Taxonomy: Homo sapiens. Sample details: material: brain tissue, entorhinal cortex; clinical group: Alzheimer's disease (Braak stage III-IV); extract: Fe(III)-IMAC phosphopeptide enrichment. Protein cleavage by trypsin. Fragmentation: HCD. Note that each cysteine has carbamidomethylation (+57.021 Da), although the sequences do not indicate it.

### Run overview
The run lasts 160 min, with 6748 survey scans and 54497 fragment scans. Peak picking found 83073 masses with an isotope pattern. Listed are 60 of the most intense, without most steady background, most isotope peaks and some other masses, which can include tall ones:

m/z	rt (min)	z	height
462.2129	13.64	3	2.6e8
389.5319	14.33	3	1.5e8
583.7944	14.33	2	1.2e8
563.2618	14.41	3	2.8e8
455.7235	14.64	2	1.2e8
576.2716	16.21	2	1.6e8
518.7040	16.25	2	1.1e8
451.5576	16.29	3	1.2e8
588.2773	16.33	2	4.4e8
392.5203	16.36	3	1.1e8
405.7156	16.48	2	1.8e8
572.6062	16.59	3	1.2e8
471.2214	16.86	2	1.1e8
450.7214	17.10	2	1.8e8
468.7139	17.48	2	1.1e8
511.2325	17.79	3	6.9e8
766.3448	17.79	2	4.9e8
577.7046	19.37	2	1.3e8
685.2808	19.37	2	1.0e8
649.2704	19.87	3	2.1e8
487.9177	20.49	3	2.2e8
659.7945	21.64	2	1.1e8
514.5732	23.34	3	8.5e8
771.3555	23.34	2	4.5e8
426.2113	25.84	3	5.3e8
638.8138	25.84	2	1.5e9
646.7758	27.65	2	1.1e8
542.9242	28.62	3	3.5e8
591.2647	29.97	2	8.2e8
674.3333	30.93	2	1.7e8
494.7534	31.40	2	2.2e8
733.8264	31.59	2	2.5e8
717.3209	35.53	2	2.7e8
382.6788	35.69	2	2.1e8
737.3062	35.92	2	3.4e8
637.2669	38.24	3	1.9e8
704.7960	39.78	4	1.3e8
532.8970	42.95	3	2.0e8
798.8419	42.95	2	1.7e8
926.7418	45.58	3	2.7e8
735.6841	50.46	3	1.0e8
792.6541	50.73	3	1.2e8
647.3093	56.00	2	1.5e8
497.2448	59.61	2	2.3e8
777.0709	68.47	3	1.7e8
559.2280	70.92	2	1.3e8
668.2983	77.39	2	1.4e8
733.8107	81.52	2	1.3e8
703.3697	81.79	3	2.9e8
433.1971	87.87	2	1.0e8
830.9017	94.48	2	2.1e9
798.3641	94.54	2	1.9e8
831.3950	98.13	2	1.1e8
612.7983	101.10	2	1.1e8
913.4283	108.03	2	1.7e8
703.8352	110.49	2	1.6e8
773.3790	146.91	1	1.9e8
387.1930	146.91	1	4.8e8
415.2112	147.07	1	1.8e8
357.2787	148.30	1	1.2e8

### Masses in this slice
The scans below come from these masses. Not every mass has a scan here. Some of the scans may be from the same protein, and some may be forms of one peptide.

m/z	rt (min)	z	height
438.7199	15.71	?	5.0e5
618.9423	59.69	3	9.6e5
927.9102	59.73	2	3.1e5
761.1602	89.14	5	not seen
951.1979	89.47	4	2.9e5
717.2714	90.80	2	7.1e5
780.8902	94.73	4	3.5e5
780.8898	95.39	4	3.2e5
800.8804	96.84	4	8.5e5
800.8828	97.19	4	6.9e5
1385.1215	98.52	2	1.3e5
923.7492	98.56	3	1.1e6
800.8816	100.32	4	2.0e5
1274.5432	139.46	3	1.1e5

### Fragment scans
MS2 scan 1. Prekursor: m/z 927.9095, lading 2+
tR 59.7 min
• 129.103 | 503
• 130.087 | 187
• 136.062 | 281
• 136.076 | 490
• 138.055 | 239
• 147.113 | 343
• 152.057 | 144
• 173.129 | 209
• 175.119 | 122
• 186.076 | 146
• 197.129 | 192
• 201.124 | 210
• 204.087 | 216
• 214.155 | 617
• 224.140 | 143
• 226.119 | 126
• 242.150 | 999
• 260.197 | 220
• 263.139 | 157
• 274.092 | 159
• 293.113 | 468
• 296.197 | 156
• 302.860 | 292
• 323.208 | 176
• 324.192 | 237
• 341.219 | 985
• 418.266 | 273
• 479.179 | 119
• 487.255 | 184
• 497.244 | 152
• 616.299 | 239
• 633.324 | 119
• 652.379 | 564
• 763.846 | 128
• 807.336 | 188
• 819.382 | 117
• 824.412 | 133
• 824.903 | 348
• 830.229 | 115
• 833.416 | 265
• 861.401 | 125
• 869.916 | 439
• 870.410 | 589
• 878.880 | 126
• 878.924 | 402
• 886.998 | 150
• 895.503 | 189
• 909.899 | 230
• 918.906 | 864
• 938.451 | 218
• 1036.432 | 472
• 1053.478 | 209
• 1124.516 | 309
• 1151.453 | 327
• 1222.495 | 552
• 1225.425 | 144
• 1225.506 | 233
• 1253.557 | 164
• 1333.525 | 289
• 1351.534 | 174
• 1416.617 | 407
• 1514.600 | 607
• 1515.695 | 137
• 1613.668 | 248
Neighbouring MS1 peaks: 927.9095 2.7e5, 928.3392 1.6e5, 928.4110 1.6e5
Fragment annotation: 147.11 is y1 | 260.20 is y2 | 418.27 is y4 | 652.38 is y6 | 1151.45 is y10 | 1222.50 is y11 | 1351.53 is y12 | 1514.60 is y13 | 1613.67 is y14 | 807.34 is y14++ | 242.15 is b2 | 341.22 is b3 | 633.32 is b5 | 819.38 is b7 | 1036.43 is b9 | 129.10 is y1-H2O | 130.09 is y1-NH3 | 938.45 is y9-H3PO4 | 1053.48 is y10-H3PO4 | 1124.52 is y11-H3PO4 | 1253.56 is y12-H3PO4 | 1333.53 is y12-H2O | 1416.62 is y13-H3PO4 | 1515.70 is y14-H3PO4 | 224.14 is b2-H2O | 323.21 is b3-H2O | 324.19 is b3-NH3 | 487.26 is b4-NH3 | 616.30 is b5-NH3 | 214.16 is a2 | 878.92 is parent-H3PO4++ | 918.91 is parent-H2O++ | 263.14 is int VY | 293.11 is int YE | 479.18 is int YEAD | 136.08 is imm. Y
Best hit: QLVYEADGCS[+79.9663]PHGTLK [very high, 99%]
From: IQ motif and SEC7 domain-containing protein 2 (IQSEC2, Q5JU85)

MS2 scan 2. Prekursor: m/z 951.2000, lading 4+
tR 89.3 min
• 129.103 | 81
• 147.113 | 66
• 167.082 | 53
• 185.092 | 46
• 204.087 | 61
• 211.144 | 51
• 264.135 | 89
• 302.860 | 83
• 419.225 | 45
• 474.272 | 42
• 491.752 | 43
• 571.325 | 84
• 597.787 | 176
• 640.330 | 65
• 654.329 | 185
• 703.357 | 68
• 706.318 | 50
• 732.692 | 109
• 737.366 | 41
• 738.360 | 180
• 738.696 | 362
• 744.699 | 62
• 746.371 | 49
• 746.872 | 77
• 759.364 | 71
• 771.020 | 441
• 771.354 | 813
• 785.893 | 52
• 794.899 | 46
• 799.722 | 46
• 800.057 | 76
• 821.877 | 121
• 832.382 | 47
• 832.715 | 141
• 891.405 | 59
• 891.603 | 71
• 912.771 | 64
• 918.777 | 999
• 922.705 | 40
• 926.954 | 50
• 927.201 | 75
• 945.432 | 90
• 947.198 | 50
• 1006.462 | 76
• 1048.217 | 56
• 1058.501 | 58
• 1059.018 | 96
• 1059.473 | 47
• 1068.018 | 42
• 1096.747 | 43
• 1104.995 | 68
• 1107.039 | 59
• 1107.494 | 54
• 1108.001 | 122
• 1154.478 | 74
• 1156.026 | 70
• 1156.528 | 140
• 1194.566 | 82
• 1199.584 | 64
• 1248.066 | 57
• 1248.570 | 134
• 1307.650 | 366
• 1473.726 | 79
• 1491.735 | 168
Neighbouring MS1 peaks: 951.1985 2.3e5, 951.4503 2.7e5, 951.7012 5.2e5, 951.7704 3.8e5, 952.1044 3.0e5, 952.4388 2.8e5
Fragment annotation: 147.11 is y1 | 491.75 is y8++ | 821.88 is y14++ | 706.32 is y18+++ | 1107.49 is y19++ | 1156.03 is y20++ | 771.02 is y20+++ | 1248.07 is y22++ | 832.38 is y22+++ | 1194.57 is b10 | 597.79 is b10++ | 1307.65 is b11 | 654.33 is b11++ | 1491.74 is b13 | 746.37 is b13++ | 794.90 is b14++ | 129.10 is y1-H2O | 1058.50 is y19-H3PO4++ | 1107.04 is y20-H3PO4++ | 211.14 is b2-NH3 | 1473.73 is b13-H2O | 737.37 is b13-H2O++ | 785.89 is b14-H2O++ | 746.87 is b13++ M+1 | 771.35 is y20+++ M+1 | 1108.00 is y19++ M+1 | 1156.53 is y20++ M+1 | 1248.57 is y22++ M+1
Best hit: VKEVHDELEDLPSPPPPLS[+79.9663]PPPTTS[+79.9663]PHKQTEDK [moderate, 65%]; alternatively VKEVHDELEDLPSPPPPLS[+79.9663]PPPTT[+79.9663]SPHKQTEDK [very low, 10%]; alternatively VKEVHDELEDLPSPPPPLS[+79.9663]PPPT[+79.9663]TSPHKQTEDK [very low, 5%]; alternatively another sequence or form [very low, 20%]
These differ only in where the modification sits.
From: Gephyrin (GPHN, Q9NQX3)

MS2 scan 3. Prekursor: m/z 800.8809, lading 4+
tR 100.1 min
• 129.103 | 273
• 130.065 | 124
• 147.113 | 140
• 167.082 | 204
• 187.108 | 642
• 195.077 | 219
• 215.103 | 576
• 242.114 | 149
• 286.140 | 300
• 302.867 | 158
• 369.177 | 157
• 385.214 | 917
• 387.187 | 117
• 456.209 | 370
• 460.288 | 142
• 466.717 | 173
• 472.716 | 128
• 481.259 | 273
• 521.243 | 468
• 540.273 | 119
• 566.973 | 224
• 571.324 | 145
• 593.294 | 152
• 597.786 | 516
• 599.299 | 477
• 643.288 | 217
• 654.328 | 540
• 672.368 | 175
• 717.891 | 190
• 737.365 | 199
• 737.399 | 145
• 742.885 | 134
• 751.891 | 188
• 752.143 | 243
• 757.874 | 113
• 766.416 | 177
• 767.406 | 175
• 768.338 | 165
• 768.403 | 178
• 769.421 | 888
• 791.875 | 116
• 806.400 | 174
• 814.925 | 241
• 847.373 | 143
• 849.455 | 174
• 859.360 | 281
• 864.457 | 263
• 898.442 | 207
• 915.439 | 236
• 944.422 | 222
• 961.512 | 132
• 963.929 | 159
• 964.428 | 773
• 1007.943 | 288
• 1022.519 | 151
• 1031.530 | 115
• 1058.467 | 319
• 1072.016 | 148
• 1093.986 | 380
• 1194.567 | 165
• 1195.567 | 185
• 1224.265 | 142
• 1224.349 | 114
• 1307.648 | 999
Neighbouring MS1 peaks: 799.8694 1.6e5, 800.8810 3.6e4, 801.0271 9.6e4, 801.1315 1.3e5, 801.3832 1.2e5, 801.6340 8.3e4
Fragment annotation: 147.11 is y1 | 767.41 is y7 | 864.46 is y8 | 961.51 is y9 | 481.26 is y9++ | 540.27 is b9++ | 1194.57 is b10 | 597.79 is b10++ | 1307.65 is b11 | 654.33 is b11++ | 129.10 is y1-H2O | 717.89 is y14-H3PO4++ | 757.87 is y14-H2O++ | 766.42 is y15-H3PO4++ | 806.40 is y15-H2O++ | 898.44 is y17-H3PO4++ | 737.37 is b13-H3PO4++ | 286.14 is int TSP | 387.19 is int PTTS | 1195.57 is b10 M+1
Best hit: VKEVHDELEDLPS[+79.9663]PPPPLS[+79.9663]PPPTTSPHK [moderate, 70%]; alternatively VKEVHDELEDLPS[+79.9663]PPPPLSPPPTTS[+79.9663]PHK [very low, 15%]; alternatively another sequence or form [very low, 15%]
These differ only in where the modification sits.
From: Gephyrin (GPHN, Q9NQX3)

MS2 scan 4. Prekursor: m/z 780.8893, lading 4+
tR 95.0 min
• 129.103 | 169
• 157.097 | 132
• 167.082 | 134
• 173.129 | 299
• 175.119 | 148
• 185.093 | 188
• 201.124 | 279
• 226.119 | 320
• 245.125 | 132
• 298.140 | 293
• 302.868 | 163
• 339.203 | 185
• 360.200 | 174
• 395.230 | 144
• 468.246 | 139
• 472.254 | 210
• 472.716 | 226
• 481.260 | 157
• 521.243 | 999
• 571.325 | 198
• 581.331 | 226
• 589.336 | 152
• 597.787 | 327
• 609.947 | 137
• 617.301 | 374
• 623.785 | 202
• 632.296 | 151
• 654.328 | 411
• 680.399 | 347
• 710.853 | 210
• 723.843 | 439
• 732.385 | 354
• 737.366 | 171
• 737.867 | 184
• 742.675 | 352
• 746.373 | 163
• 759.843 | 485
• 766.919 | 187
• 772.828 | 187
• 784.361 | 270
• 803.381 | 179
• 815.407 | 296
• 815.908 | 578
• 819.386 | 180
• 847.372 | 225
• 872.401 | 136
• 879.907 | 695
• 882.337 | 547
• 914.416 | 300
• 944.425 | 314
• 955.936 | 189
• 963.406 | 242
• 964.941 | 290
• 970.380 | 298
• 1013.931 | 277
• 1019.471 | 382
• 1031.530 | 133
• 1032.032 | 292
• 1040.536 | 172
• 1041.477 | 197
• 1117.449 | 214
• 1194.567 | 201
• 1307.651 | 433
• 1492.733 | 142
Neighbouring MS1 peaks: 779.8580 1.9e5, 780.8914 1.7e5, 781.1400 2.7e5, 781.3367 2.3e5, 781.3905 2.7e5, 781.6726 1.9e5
Fragment annotation: 847.37 is y7 | 944.43 is y8 | 472.72 is y8++ | 1041.48 is y9 | 521.24 is y9++ | 815.41 is y15++ | 1194.57 is b10 | 597.79 is b10++ | 1307.65 is b11 | 654.33 is b11++ | 746.37 is b13++ | 1040.54 is b19++ | 129.10 is y1-H2O | 472.25 is y9-H3PO4++ | 339.20 is b3-H2O | 737.37 is b13-H2O++ | 1031.53 is b19-H2O++ | 395.23 is int LPSP | 589.34 is int PPPPLS | 737.87 is b13-H2O++ M+1 | 815.91 is y15++ M+1 | 1032.03 is b19-H2O++ M+1
Best hit: VKEVHDELEDLPSPPPPLSPPPTTS[+79.9663]PHK [low, 50%]; alternatively VKEVHDELEDLPSPPPPLSPPPTT[+79.9663]SPHK [very low, 5%]; alternatively another sequence or form [low, 45%]
These differ only in where the modification sits.
From: Gephyrin (GPHN, Q9NQX3), if the peptide is right

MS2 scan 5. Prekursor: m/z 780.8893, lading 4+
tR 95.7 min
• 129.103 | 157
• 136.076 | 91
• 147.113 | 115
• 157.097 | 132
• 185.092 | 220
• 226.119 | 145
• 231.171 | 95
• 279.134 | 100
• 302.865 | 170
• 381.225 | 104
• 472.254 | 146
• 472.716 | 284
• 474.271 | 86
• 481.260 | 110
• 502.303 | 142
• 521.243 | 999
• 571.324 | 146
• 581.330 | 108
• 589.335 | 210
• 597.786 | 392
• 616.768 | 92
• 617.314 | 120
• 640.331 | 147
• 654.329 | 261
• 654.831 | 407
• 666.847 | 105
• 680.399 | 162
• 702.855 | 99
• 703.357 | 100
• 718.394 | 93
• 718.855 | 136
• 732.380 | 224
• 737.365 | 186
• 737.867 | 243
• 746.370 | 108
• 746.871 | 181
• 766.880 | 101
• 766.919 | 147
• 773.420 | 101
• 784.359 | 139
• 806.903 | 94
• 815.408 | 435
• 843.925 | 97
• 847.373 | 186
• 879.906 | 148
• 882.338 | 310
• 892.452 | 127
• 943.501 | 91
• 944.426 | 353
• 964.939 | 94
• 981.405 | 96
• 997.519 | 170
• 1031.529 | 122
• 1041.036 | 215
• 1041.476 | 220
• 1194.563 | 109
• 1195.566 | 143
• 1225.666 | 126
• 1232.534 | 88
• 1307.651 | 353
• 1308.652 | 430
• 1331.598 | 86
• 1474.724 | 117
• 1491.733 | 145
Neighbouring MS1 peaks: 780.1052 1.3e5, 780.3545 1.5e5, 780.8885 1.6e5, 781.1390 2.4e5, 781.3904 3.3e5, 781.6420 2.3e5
Fragment annotation: 147.11 is y1 | 381.23 is y3 | 847.37 is y7 | 944.43 is y8 | 472.72 is y8++ | 1041.48 is y9 | 521.24 is y9++ | 766.88 is y14++ | 815.41 is y15++ | 1194.56 is b10 | 597.79 is b10++ | 1307.65 is b11 | 654.33 is b11++ | 702.86 is b12++ | 1491.73 is b13 | 746.37 is b13++ | 129.10 is y1-H2O | 943.50 is y9-H3PO4 | 472.25 is y9-H3PO4++ | 737.37 is b13-H2O++ | 1031.53 is b19-H2O++ | 157.10 is int PS-CO | 185.09 is int PS | 502.30 is int PPPPL | 589.34 is int PPPPLS | 654.83 is b11++ M+1 | 703.36 is b12++ M+1 | 737.87 is b13-H2O++ M+1 | 746.87 is b13++ M+1 | 1195.57 is b10 M+1 | 1308.65 is b11 M+1
Best hit: VKEVHDELEDLPSPPPPLSPPPTTS[+79.9663]PHK [moderate, 75%]; alternatively VKEVHDELEDLPSPPPPLSPPPTT[+79.9663]SPHK [very low, 5%]; alternatively VKEVHDELEDLPSPPPPLSPPPT[+79.9663]TSPHK [very low, 5%]
These differ only in where the modification sits.
From: Gephyrin (GPHN, Q9NQX3)

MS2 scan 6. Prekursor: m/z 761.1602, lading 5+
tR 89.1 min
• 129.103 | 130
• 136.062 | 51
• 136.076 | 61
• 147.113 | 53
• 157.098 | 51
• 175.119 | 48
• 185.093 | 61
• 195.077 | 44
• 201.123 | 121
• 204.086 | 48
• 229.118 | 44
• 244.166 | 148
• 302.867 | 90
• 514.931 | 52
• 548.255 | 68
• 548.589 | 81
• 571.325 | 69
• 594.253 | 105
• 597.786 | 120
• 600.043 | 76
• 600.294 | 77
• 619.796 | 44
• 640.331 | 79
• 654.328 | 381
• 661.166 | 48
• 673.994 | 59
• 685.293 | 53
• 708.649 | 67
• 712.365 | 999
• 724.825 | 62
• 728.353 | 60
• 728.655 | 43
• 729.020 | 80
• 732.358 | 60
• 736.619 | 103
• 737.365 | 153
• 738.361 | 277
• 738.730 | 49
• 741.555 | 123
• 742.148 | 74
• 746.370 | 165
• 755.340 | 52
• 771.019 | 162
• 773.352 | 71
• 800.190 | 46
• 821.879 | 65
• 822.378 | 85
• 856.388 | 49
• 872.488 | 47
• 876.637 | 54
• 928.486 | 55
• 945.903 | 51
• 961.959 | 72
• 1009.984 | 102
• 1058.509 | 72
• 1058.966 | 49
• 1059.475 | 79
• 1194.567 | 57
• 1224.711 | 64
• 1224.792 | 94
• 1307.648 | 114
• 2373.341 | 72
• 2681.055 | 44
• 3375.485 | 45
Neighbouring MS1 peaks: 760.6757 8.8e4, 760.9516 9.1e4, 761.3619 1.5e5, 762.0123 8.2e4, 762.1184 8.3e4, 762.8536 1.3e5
Fragment annotation: 147.11 is y1 | 724.83 is y12++ | 773.35 is y13++ | 821.88 is y14++ | 548.26 is y14+++ | 1058.97 is y18++ | 771.02 is y20+++ | 1194.57 is b10 | 597.79 is b10++ | 1307.65 is b11 | 654.33 is b11++ | 746.37 is b13++ | 129.10 is y1-H2O | 856.39 is y15-H3PO4++ | 1009.98 is y18-H3PO4++ | 1058.51 is y19-H3PO4++ | 737.37 is b13-H2O++ | 548.59 is y14+++ M+1 | 822.38 is y14++ M+1 | 1059.48 is y18++ M+1
Best hit: VKEVHDELEDLPSPPPPLS[+79.9663]PPPTTS[+79.9663]PHKQTEDK [low, 60%]; alternatively VKEVHDELEDLPSPPPPLS[+79.9663]PPPTTSPHKQT[+79.9663]EDK [very low, 15%]; alternatively VKEVHDELEDLPSPPPPLS[+79.9663]PPPTT[+79.9663]SPHKQTEDK [very low, 10%]; alternatively VKEVHDELEDLPSPPPPLS[+79.9663]PPPT[+79.9663]TSPHKQTEDK [very low, 5%]
These differ only in where the modification sits.
From: Gephyrin (GPHN, Q9NQX3)

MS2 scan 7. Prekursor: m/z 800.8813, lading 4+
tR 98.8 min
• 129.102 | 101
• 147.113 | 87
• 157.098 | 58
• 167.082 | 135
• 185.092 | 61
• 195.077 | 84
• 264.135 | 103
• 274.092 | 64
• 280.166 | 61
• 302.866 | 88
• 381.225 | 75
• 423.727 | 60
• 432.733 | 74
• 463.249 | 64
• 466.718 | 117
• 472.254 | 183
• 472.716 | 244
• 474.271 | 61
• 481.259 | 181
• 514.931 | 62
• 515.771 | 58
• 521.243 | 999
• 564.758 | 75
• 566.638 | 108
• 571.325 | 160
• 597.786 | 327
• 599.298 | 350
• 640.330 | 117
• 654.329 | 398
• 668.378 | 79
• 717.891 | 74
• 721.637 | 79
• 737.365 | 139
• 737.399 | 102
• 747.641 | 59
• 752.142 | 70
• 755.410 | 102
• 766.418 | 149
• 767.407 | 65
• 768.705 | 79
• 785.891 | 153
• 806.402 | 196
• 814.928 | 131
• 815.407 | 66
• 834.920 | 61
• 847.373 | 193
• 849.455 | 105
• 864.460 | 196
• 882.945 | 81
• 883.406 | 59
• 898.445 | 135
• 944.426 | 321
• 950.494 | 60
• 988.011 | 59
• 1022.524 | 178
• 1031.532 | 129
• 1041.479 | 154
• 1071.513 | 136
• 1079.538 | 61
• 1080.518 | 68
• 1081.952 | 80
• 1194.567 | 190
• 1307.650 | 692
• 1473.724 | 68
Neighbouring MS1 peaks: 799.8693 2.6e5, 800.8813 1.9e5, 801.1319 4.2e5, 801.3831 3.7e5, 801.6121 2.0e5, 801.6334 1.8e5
Fragment annotation: 147.11 is y1 | 381.23 is y3 | 847.37 is y7 | 944.43 is y8 | 472.72 is y8++ | 1041.48 is y9 | 521.24 is y9++ | 564.76 is y10++ | 815.41 is y15++ | 950.49 is b8 | 1079.54 is b9 | 1194.57 is b10 | 597.79 is b10++ | 1307.65 is b11 | 654.33 is b11++ | 883.41 is b15++ | 1080.52 is b19++ | 129.10 is y1-H2O | 423.73 is y8-H3PO4++ | 472.25 is y9-H3PO4++ | 515.77 is y10-H3PO4++ | 717.89 is y14-H3PO4++ | 766.42 is y15-H3PO4++ | 806.40 is y15-H2O++ | 898.45 is y17-H3PO4++ | 1473.72 is b13-H3PO4 | 737.37 is b13-H3PO4++ | 785.89 is b14-H3PO4++ | 882.95 is b16-H3PO4++ | 988.01 is b18-H3PO4++ | 1031.53 is b19-H3PO4++ | 1071.51 is b19-H2O++ | 157.10 is int SP-CO | 167.08 is int SP-H2O | 185.09 is int SP
Best hit: VKEVHDELEDLPS[+79.9663]PPPPLSPPPTTS[+79.9663]PHK [moderate, 80%]; alternatively VKEVHDELEDLPS[+79.9663]PPPPLSPPPTT[+79.9663]SPHK [very low, 10%]; alternatively VKEVHDELEDLPS[+79.9663]PPPPLSPPPT[+79.9663]TSPHK [very low, 5%]
These differ only in where the modification sits.
From: Gephyrin (GPHN, Q9NQX3)

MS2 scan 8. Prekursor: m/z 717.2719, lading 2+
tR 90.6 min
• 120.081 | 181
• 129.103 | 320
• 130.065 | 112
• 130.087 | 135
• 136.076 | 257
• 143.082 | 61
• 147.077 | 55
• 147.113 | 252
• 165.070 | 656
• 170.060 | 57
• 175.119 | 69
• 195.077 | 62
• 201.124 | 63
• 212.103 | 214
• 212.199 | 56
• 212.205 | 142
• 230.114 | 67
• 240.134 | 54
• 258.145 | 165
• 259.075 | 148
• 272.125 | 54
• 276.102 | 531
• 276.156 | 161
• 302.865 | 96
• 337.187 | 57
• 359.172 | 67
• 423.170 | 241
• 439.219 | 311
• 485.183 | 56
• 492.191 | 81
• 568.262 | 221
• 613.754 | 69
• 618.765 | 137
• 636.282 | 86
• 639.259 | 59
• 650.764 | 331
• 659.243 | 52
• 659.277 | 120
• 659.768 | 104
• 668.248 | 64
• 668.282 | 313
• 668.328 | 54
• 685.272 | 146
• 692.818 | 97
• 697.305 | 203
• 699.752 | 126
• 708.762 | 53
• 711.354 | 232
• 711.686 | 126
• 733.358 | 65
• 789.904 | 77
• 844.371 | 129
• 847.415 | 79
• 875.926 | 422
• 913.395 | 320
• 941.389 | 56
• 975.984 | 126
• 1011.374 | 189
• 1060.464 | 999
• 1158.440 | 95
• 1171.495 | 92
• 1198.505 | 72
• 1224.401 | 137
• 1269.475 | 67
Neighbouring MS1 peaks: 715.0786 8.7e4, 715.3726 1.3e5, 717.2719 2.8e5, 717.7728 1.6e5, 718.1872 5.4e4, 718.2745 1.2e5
Fragment annotation: 147.11 is y1 | 276.16 is y2 | 439.22 is y3 | 568.26 is y4 | 697.31 is y5 | 844.37 is y6 | 1011.37 is y7 | 1158.44 is y8 | 276.10 is b2 | 423.17 is b3 | 129.10 is y1-H2O | 130.09 is y1-NH3 | 258.15 is y2-H2O | 913.40 is y7-H3PO4 | 1060.46 is y8-H3PO4 | 1269.48 is y9-NH3 | 212.10 is b2-CH4SO | 259.08 is b2-NH3 | 359.17 is b3-CH4SO | 492.19 is b4-H3PO4 | 639.26 is b5-H3PO4 | 668.28 is parent-H3PO4++ | 685.27 is parent-CH4SO++ | 708.76 is parent-NH3++ | 120.08 is imm. F | 136.08 is imm. Y
Best hit: M[+15.9949]QFS[+79.9663]FEEYEK [very high, 99%]
From: IQ motif and SEC7 domain-containing protein 2 (IQSEC2, Q5JU85)

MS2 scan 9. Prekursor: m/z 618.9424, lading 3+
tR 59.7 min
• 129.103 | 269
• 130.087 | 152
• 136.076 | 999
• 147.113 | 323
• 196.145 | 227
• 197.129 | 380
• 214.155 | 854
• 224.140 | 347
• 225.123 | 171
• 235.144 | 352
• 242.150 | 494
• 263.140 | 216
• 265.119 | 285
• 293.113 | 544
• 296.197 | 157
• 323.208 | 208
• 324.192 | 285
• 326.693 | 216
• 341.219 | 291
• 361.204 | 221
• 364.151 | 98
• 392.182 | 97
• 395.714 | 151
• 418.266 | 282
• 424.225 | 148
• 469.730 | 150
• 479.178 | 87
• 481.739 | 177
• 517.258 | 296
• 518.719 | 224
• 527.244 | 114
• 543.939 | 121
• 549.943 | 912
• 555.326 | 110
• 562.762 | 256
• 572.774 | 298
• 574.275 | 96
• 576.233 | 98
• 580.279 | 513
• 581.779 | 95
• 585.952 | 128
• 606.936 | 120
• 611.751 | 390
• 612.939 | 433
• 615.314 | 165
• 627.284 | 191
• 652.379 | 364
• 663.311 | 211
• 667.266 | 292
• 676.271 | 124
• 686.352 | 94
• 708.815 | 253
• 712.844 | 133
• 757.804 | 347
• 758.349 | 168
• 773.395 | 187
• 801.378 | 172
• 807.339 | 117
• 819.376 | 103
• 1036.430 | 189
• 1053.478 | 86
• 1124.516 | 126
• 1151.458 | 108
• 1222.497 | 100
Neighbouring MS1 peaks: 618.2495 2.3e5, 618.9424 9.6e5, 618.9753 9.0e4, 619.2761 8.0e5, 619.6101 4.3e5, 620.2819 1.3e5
Same neutral mass as scan 1, in a different charge state and at about the same time. Shared peaks include scan 1's b2, b3, y1, y4, y6, y10, y11 and y14++.
Fragment annotation: 147.11 is y1 | 418.27 is y4 | 555.33 is y5 | 652.38 is y6 | 326.69 is y6++ | 518.72 is y9++ | 1151.46 is y10 | 576.23 is y10++ | 1222.50 is y11 | 611.75 is y11++ | 676.27 is y12++ | 757.80 is y13++ | 807.34 is y14++ | 242.15 is b2 | 341.22 is b3 | 129.10 is y1-H2O | 130.09 is y1-NH3 | 361.20 is y7-H3PO4++ | 469.73 is y9-H3PO4++ | 1053.48 is y10-H3PO4 | 527.24 is y10-H3PO4++ | 1124.52 is y11-H3PO4 | 562.76 is y11-H3PO4++ | 627.28 is y12-H3PO4++ | 667.27 is y12-H2O++ | 708.82 is y13-H3PO4++ | 758.35 is y14-H3PO4++ | 224.14 is b2-H2O | 225.12 is b2-NH3 | 323.21 is b3-H2O | 324.19 is b3-NH3 | 615.31 is b5-H2O | 686.35 is b6-H2O | 801.38 is b7-H2O | 214.16 is a2 | 612.94 is parent-H2O+++ | 235.14 is int VY-CO | 263.14 is int VY | 265.12 is int YE-CO | 293.11 is int YE | 364.15 is int YEA | 392.18 is int VYE | 479.18 is int YEAD | 136.08 is imm. Y
Best hit: QLVYEADGCS[+79.9663]PHGTLK [very high, 99%]
From: IQ motif and SEC7 domain-containing protein 2 (IQSEC2, Q5JU85)

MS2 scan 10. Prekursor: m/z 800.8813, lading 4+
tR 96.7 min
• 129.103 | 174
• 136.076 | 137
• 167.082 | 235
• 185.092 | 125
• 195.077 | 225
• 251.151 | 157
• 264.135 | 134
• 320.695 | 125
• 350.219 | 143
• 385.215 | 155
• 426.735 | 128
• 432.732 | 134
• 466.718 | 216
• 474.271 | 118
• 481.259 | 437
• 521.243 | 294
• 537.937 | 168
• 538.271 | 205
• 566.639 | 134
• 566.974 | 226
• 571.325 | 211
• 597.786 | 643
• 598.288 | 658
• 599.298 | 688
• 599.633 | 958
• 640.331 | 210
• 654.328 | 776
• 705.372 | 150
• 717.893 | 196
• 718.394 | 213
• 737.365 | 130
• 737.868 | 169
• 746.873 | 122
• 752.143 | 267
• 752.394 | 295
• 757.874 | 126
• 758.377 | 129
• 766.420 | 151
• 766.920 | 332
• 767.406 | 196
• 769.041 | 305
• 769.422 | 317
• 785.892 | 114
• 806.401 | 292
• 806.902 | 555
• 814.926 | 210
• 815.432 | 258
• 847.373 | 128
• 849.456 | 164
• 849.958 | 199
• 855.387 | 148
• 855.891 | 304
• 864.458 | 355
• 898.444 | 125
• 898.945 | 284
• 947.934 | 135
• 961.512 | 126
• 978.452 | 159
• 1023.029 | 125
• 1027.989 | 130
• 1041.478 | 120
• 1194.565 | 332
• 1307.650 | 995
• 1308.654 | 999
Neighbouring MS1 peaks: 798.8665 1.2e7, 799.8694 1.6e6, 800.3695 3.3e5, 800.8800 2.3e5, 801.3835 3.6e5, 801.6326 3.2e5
Fragment annotation: 767.41 is y7 | 864.46 is y8 | 432.73 is y8++ | 961.51 is y9 | 481.26 is y9++ | 1194.57 is b10 | 597.79 is b10++ | 1307.65 is b11 | 654.33 is b11++ | 129.10 is y1-H2O | 717.89 is y14-H3PO4++ | 757.87 is y14-H2O++ | 766.42 is y15-H3PO4++ | 806.40 is y15-H2O++ | 898.44 is y17-H3PO4++ | 737.37 is b13-H3PO4++ | 785.89 is b14-H3PO4++ | 1027.99 is b18-H2O++ | 598.29 is b10++ M+1 | 718.39 is y14-H3PO4++ M+1 | 737.87 is b13-H3PO4++ M+1 | 758.38 is y14-H2O++ M+1 | 806.90 is y15-H2O++ M+1 | 1308.65 is b11 M+1
Best hit: VKEVHDELEDLPS[+79.9663]PPPPLS[+79.9663]PPPTTSPHK [high, 90%]
From: Gephyrin (GPHN, Q9NQX3)

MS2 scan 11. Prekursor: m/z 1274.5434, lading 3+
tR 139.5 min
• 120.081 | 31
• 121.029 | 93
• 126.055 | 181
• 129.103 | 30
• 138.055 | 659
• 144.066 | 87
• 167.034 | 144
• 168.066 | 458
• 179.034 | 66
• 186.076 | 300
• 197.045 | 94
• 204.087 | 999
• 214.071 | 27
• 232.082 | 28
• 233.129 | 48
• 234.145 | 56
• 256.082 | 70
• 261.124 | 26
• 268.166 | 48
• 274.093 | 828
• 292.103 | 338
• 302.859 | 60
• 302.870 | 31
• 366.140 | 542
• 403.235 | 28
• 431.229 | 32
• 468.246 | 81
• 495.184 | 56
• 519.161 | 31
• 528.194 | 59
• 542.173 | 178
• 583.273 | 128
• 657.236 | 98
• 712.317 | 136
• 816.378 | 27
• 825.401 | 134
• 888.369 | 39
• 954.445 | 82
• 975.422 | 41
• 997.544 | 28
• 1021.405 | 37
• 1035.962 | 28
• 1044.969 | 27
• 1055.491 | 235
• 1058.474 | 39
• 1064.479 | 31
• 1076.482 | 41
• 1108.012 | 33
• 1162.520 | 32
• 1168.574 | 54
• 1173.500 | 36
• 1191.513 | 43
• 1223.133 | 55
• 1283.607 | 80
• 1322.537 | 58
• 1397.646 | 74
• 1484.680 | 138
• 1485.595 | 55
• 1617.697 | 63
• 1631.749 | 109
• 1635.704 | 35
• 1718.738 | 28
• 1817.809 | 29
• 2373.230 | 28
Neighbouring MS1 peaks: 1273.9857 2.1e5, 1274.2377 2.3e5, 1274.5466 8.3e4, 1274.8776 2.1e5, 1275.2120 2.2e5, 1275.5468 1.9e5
Fragment annotation: 234.15 is y2 | 468.25 is y4 | 583.27 is y5 | 712.32 is y6 | 825.40 is y7 | 954.45 is y8 | 1055.49 is y9 | 1168.57 is y10 | 1283.61 is y11 | 1397.65 is y12 | 1484.68 is y13 | 1631.75 is y14 | 816.38 is y14++ | 1817.81 is y16 | 268.17 is b3 | 431.23 is b4 | 1076.48 is b12 | 1191.51 is b13 | 1635.70 is b19 | 129.10 is y1-H2O | 1044.97 is y19-H3PO4++ | 888.37 is b10-H2O | 1058.47 is b12-H2O | 1173.50 is b13-H2O | 1617.70 is b19-H2O | 1718.74 is b20-H2O | 403.24 is a4 | 120.08 is imm. F
Best hit: GLPYGGSCGGGIDGGGSSVTTS[+79.9663]GEFSNDITELEDSFSK [very low, 35%]; alternatively GLPYGGSCGGGIDGGGSSVTT[+79.9663]SGEFSNDITELEDSFSK [very low, 25%]; alternatively GLPYGGSCGGGIDGGGSSVT[+79.9663]TSGEFSNDITELEDSFSK [very low, 20%]; alternatively another sequence or form [very low, 20%]
These differ only in where the modification sits.
From: IQ motif and SEC7 domain-containing protein 2 (IQSEC2, Q5JU85)

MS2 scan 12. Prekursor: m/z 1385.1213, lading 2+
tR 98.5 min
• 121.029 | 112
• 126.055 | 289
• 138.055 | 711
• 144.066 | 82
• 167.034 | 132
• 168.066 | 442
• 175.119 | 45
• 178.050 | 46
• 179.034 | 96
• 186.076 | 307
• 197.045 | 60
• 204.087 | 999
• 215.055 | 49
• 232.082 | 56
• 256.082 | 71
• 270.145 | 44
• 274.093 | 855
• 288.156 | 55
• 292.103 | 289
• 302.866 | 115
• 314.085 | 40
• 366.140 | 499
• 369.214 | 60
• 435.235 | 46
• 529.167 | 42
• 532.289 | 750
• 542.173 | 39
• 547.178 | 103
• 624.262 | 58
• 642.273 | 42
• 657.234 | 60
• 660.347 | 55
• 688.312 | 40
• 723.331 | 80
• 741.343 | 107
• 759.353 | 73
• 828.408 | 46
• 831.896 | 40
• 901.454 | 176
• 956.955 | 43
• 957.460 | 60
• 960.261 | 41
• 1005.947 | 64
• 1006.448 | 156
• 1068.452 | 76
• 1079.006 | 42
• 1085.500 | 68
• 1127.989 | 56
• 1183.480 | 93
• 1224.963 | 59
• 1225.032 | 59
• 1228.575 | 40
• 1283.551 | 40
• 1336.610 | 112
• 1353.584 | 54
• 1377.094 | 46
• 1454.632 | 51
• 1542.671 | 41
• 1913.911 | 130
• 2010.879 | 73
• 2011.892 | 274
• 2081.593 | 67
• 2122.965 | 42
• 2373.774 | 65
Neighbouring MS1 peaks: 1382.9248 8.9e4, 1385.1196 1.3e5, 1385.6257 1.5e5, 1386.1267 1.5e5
Fragment annotation: 175.12 is y1 | 435.24 is y3 | 532.29 is y4 | 660.35 is y5 | 901.45 is y8 | 1068.45 is y9 | 1183.48 is y10 | 1353.58 is y12 | 1454.63 is y13 | 2010.88 is y19 | 1005.95 is y19++ | 288.16 is b3 | 688.31 is b7 | 759.35 is b8 | 1228.58 is b13 | 1085.50 is y10-H3PO4 | 956.96 is y19-H3PO4++ | 270.15 is b3-H2O | 369.21 is b4-H2O | 741.34 is b8-H2O | 957.46 is y19-H3PO4++ M+1
Best hit: TVSVEGDAPGSDLSTAVDS[+79.9663]PGSQPPYR [very high, 99%]
From: IQ motif and SEC7 domain-containing protein 2 (IQSEC2, Q5JU85)

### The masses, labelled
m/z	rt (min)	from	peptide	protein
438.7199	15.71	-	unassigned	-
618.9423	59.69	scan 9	QLVYEADGCS[+79.9663]PHGTLK	IQSEC2
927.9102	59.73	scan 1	QLVYEADGCS[+79.9663]PHGTLK	IQSEC2
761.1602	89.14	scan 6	VKEVHDELEDLPSPPPPLS[+79.9663]PPPTTS[+79.9663]PHKQTEDK (site uncertain)	GPHN
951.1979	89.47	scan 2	VKEVHDELEDLPSPPPPLS[+79.9663]PPPTTS[+79.9663]PHKQTEDK (site uncertain)	GPHN
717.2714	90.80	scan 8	M[+15.9949]QFS[+79.9663]FEEYEK	IQSEC2
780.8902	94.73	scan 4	VKEVHDELEDLPSPPPPLSPPPTTS[+79.9663]PHK (uncertain)	GPHN, if the peptide is right
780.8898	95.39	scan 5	VKEVHDELEDLPSPPPPLSPPPTTS[+79.9663]PHK (site uncertain)	GPHN
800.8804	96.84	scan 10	VKEVHDELEDLPS[+79.9663]PPPPLS[+79.9663]PPPTTSPHK	GPHN
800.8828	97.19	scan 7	VKEVHDELEDLPS[+79.9663]PPPPLSPPPTTS[+79.9663]PHK (site uncertain)	GPHN
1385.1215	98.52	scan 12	TVSVEGDAPGSDLSTAVDS[+79.9663]PGSQPPYR	IQSEC2
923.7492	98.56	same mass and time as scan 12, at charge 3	TVSVEGDAPGSDLSTAVDS[+79.9663]PGSQPPYR	IQSEC2
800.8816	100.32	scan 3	VKEVHDELEDLPS[+79.9663]PPPPLS[+79.9663]PPPTTSPHK (site uncertain)	GPHN
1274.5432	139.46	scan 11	GLPYGGSCGGGIDGGGSSVTTS[+79.9663]GEFSNDITELEDSFSK (site uncertain)	IQSEC2

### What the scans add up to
- Scans 1, 8, 9, 11 and 12: 4 peptides of IQ motif and SEC7 domain-containing protein 2 (IQSEC2, Q5JU85). These scans cover residues 244-270, 390-399, 429-466 and 618-633 of its 1488 residues.
- Scans 2, 3, 5, 6, 7 and 10: 2 peptides of Gephyrin (GPHN, Q9NQX3). These scans cover residues 176-208 of its 736 residues. Scan 4 may belong here too.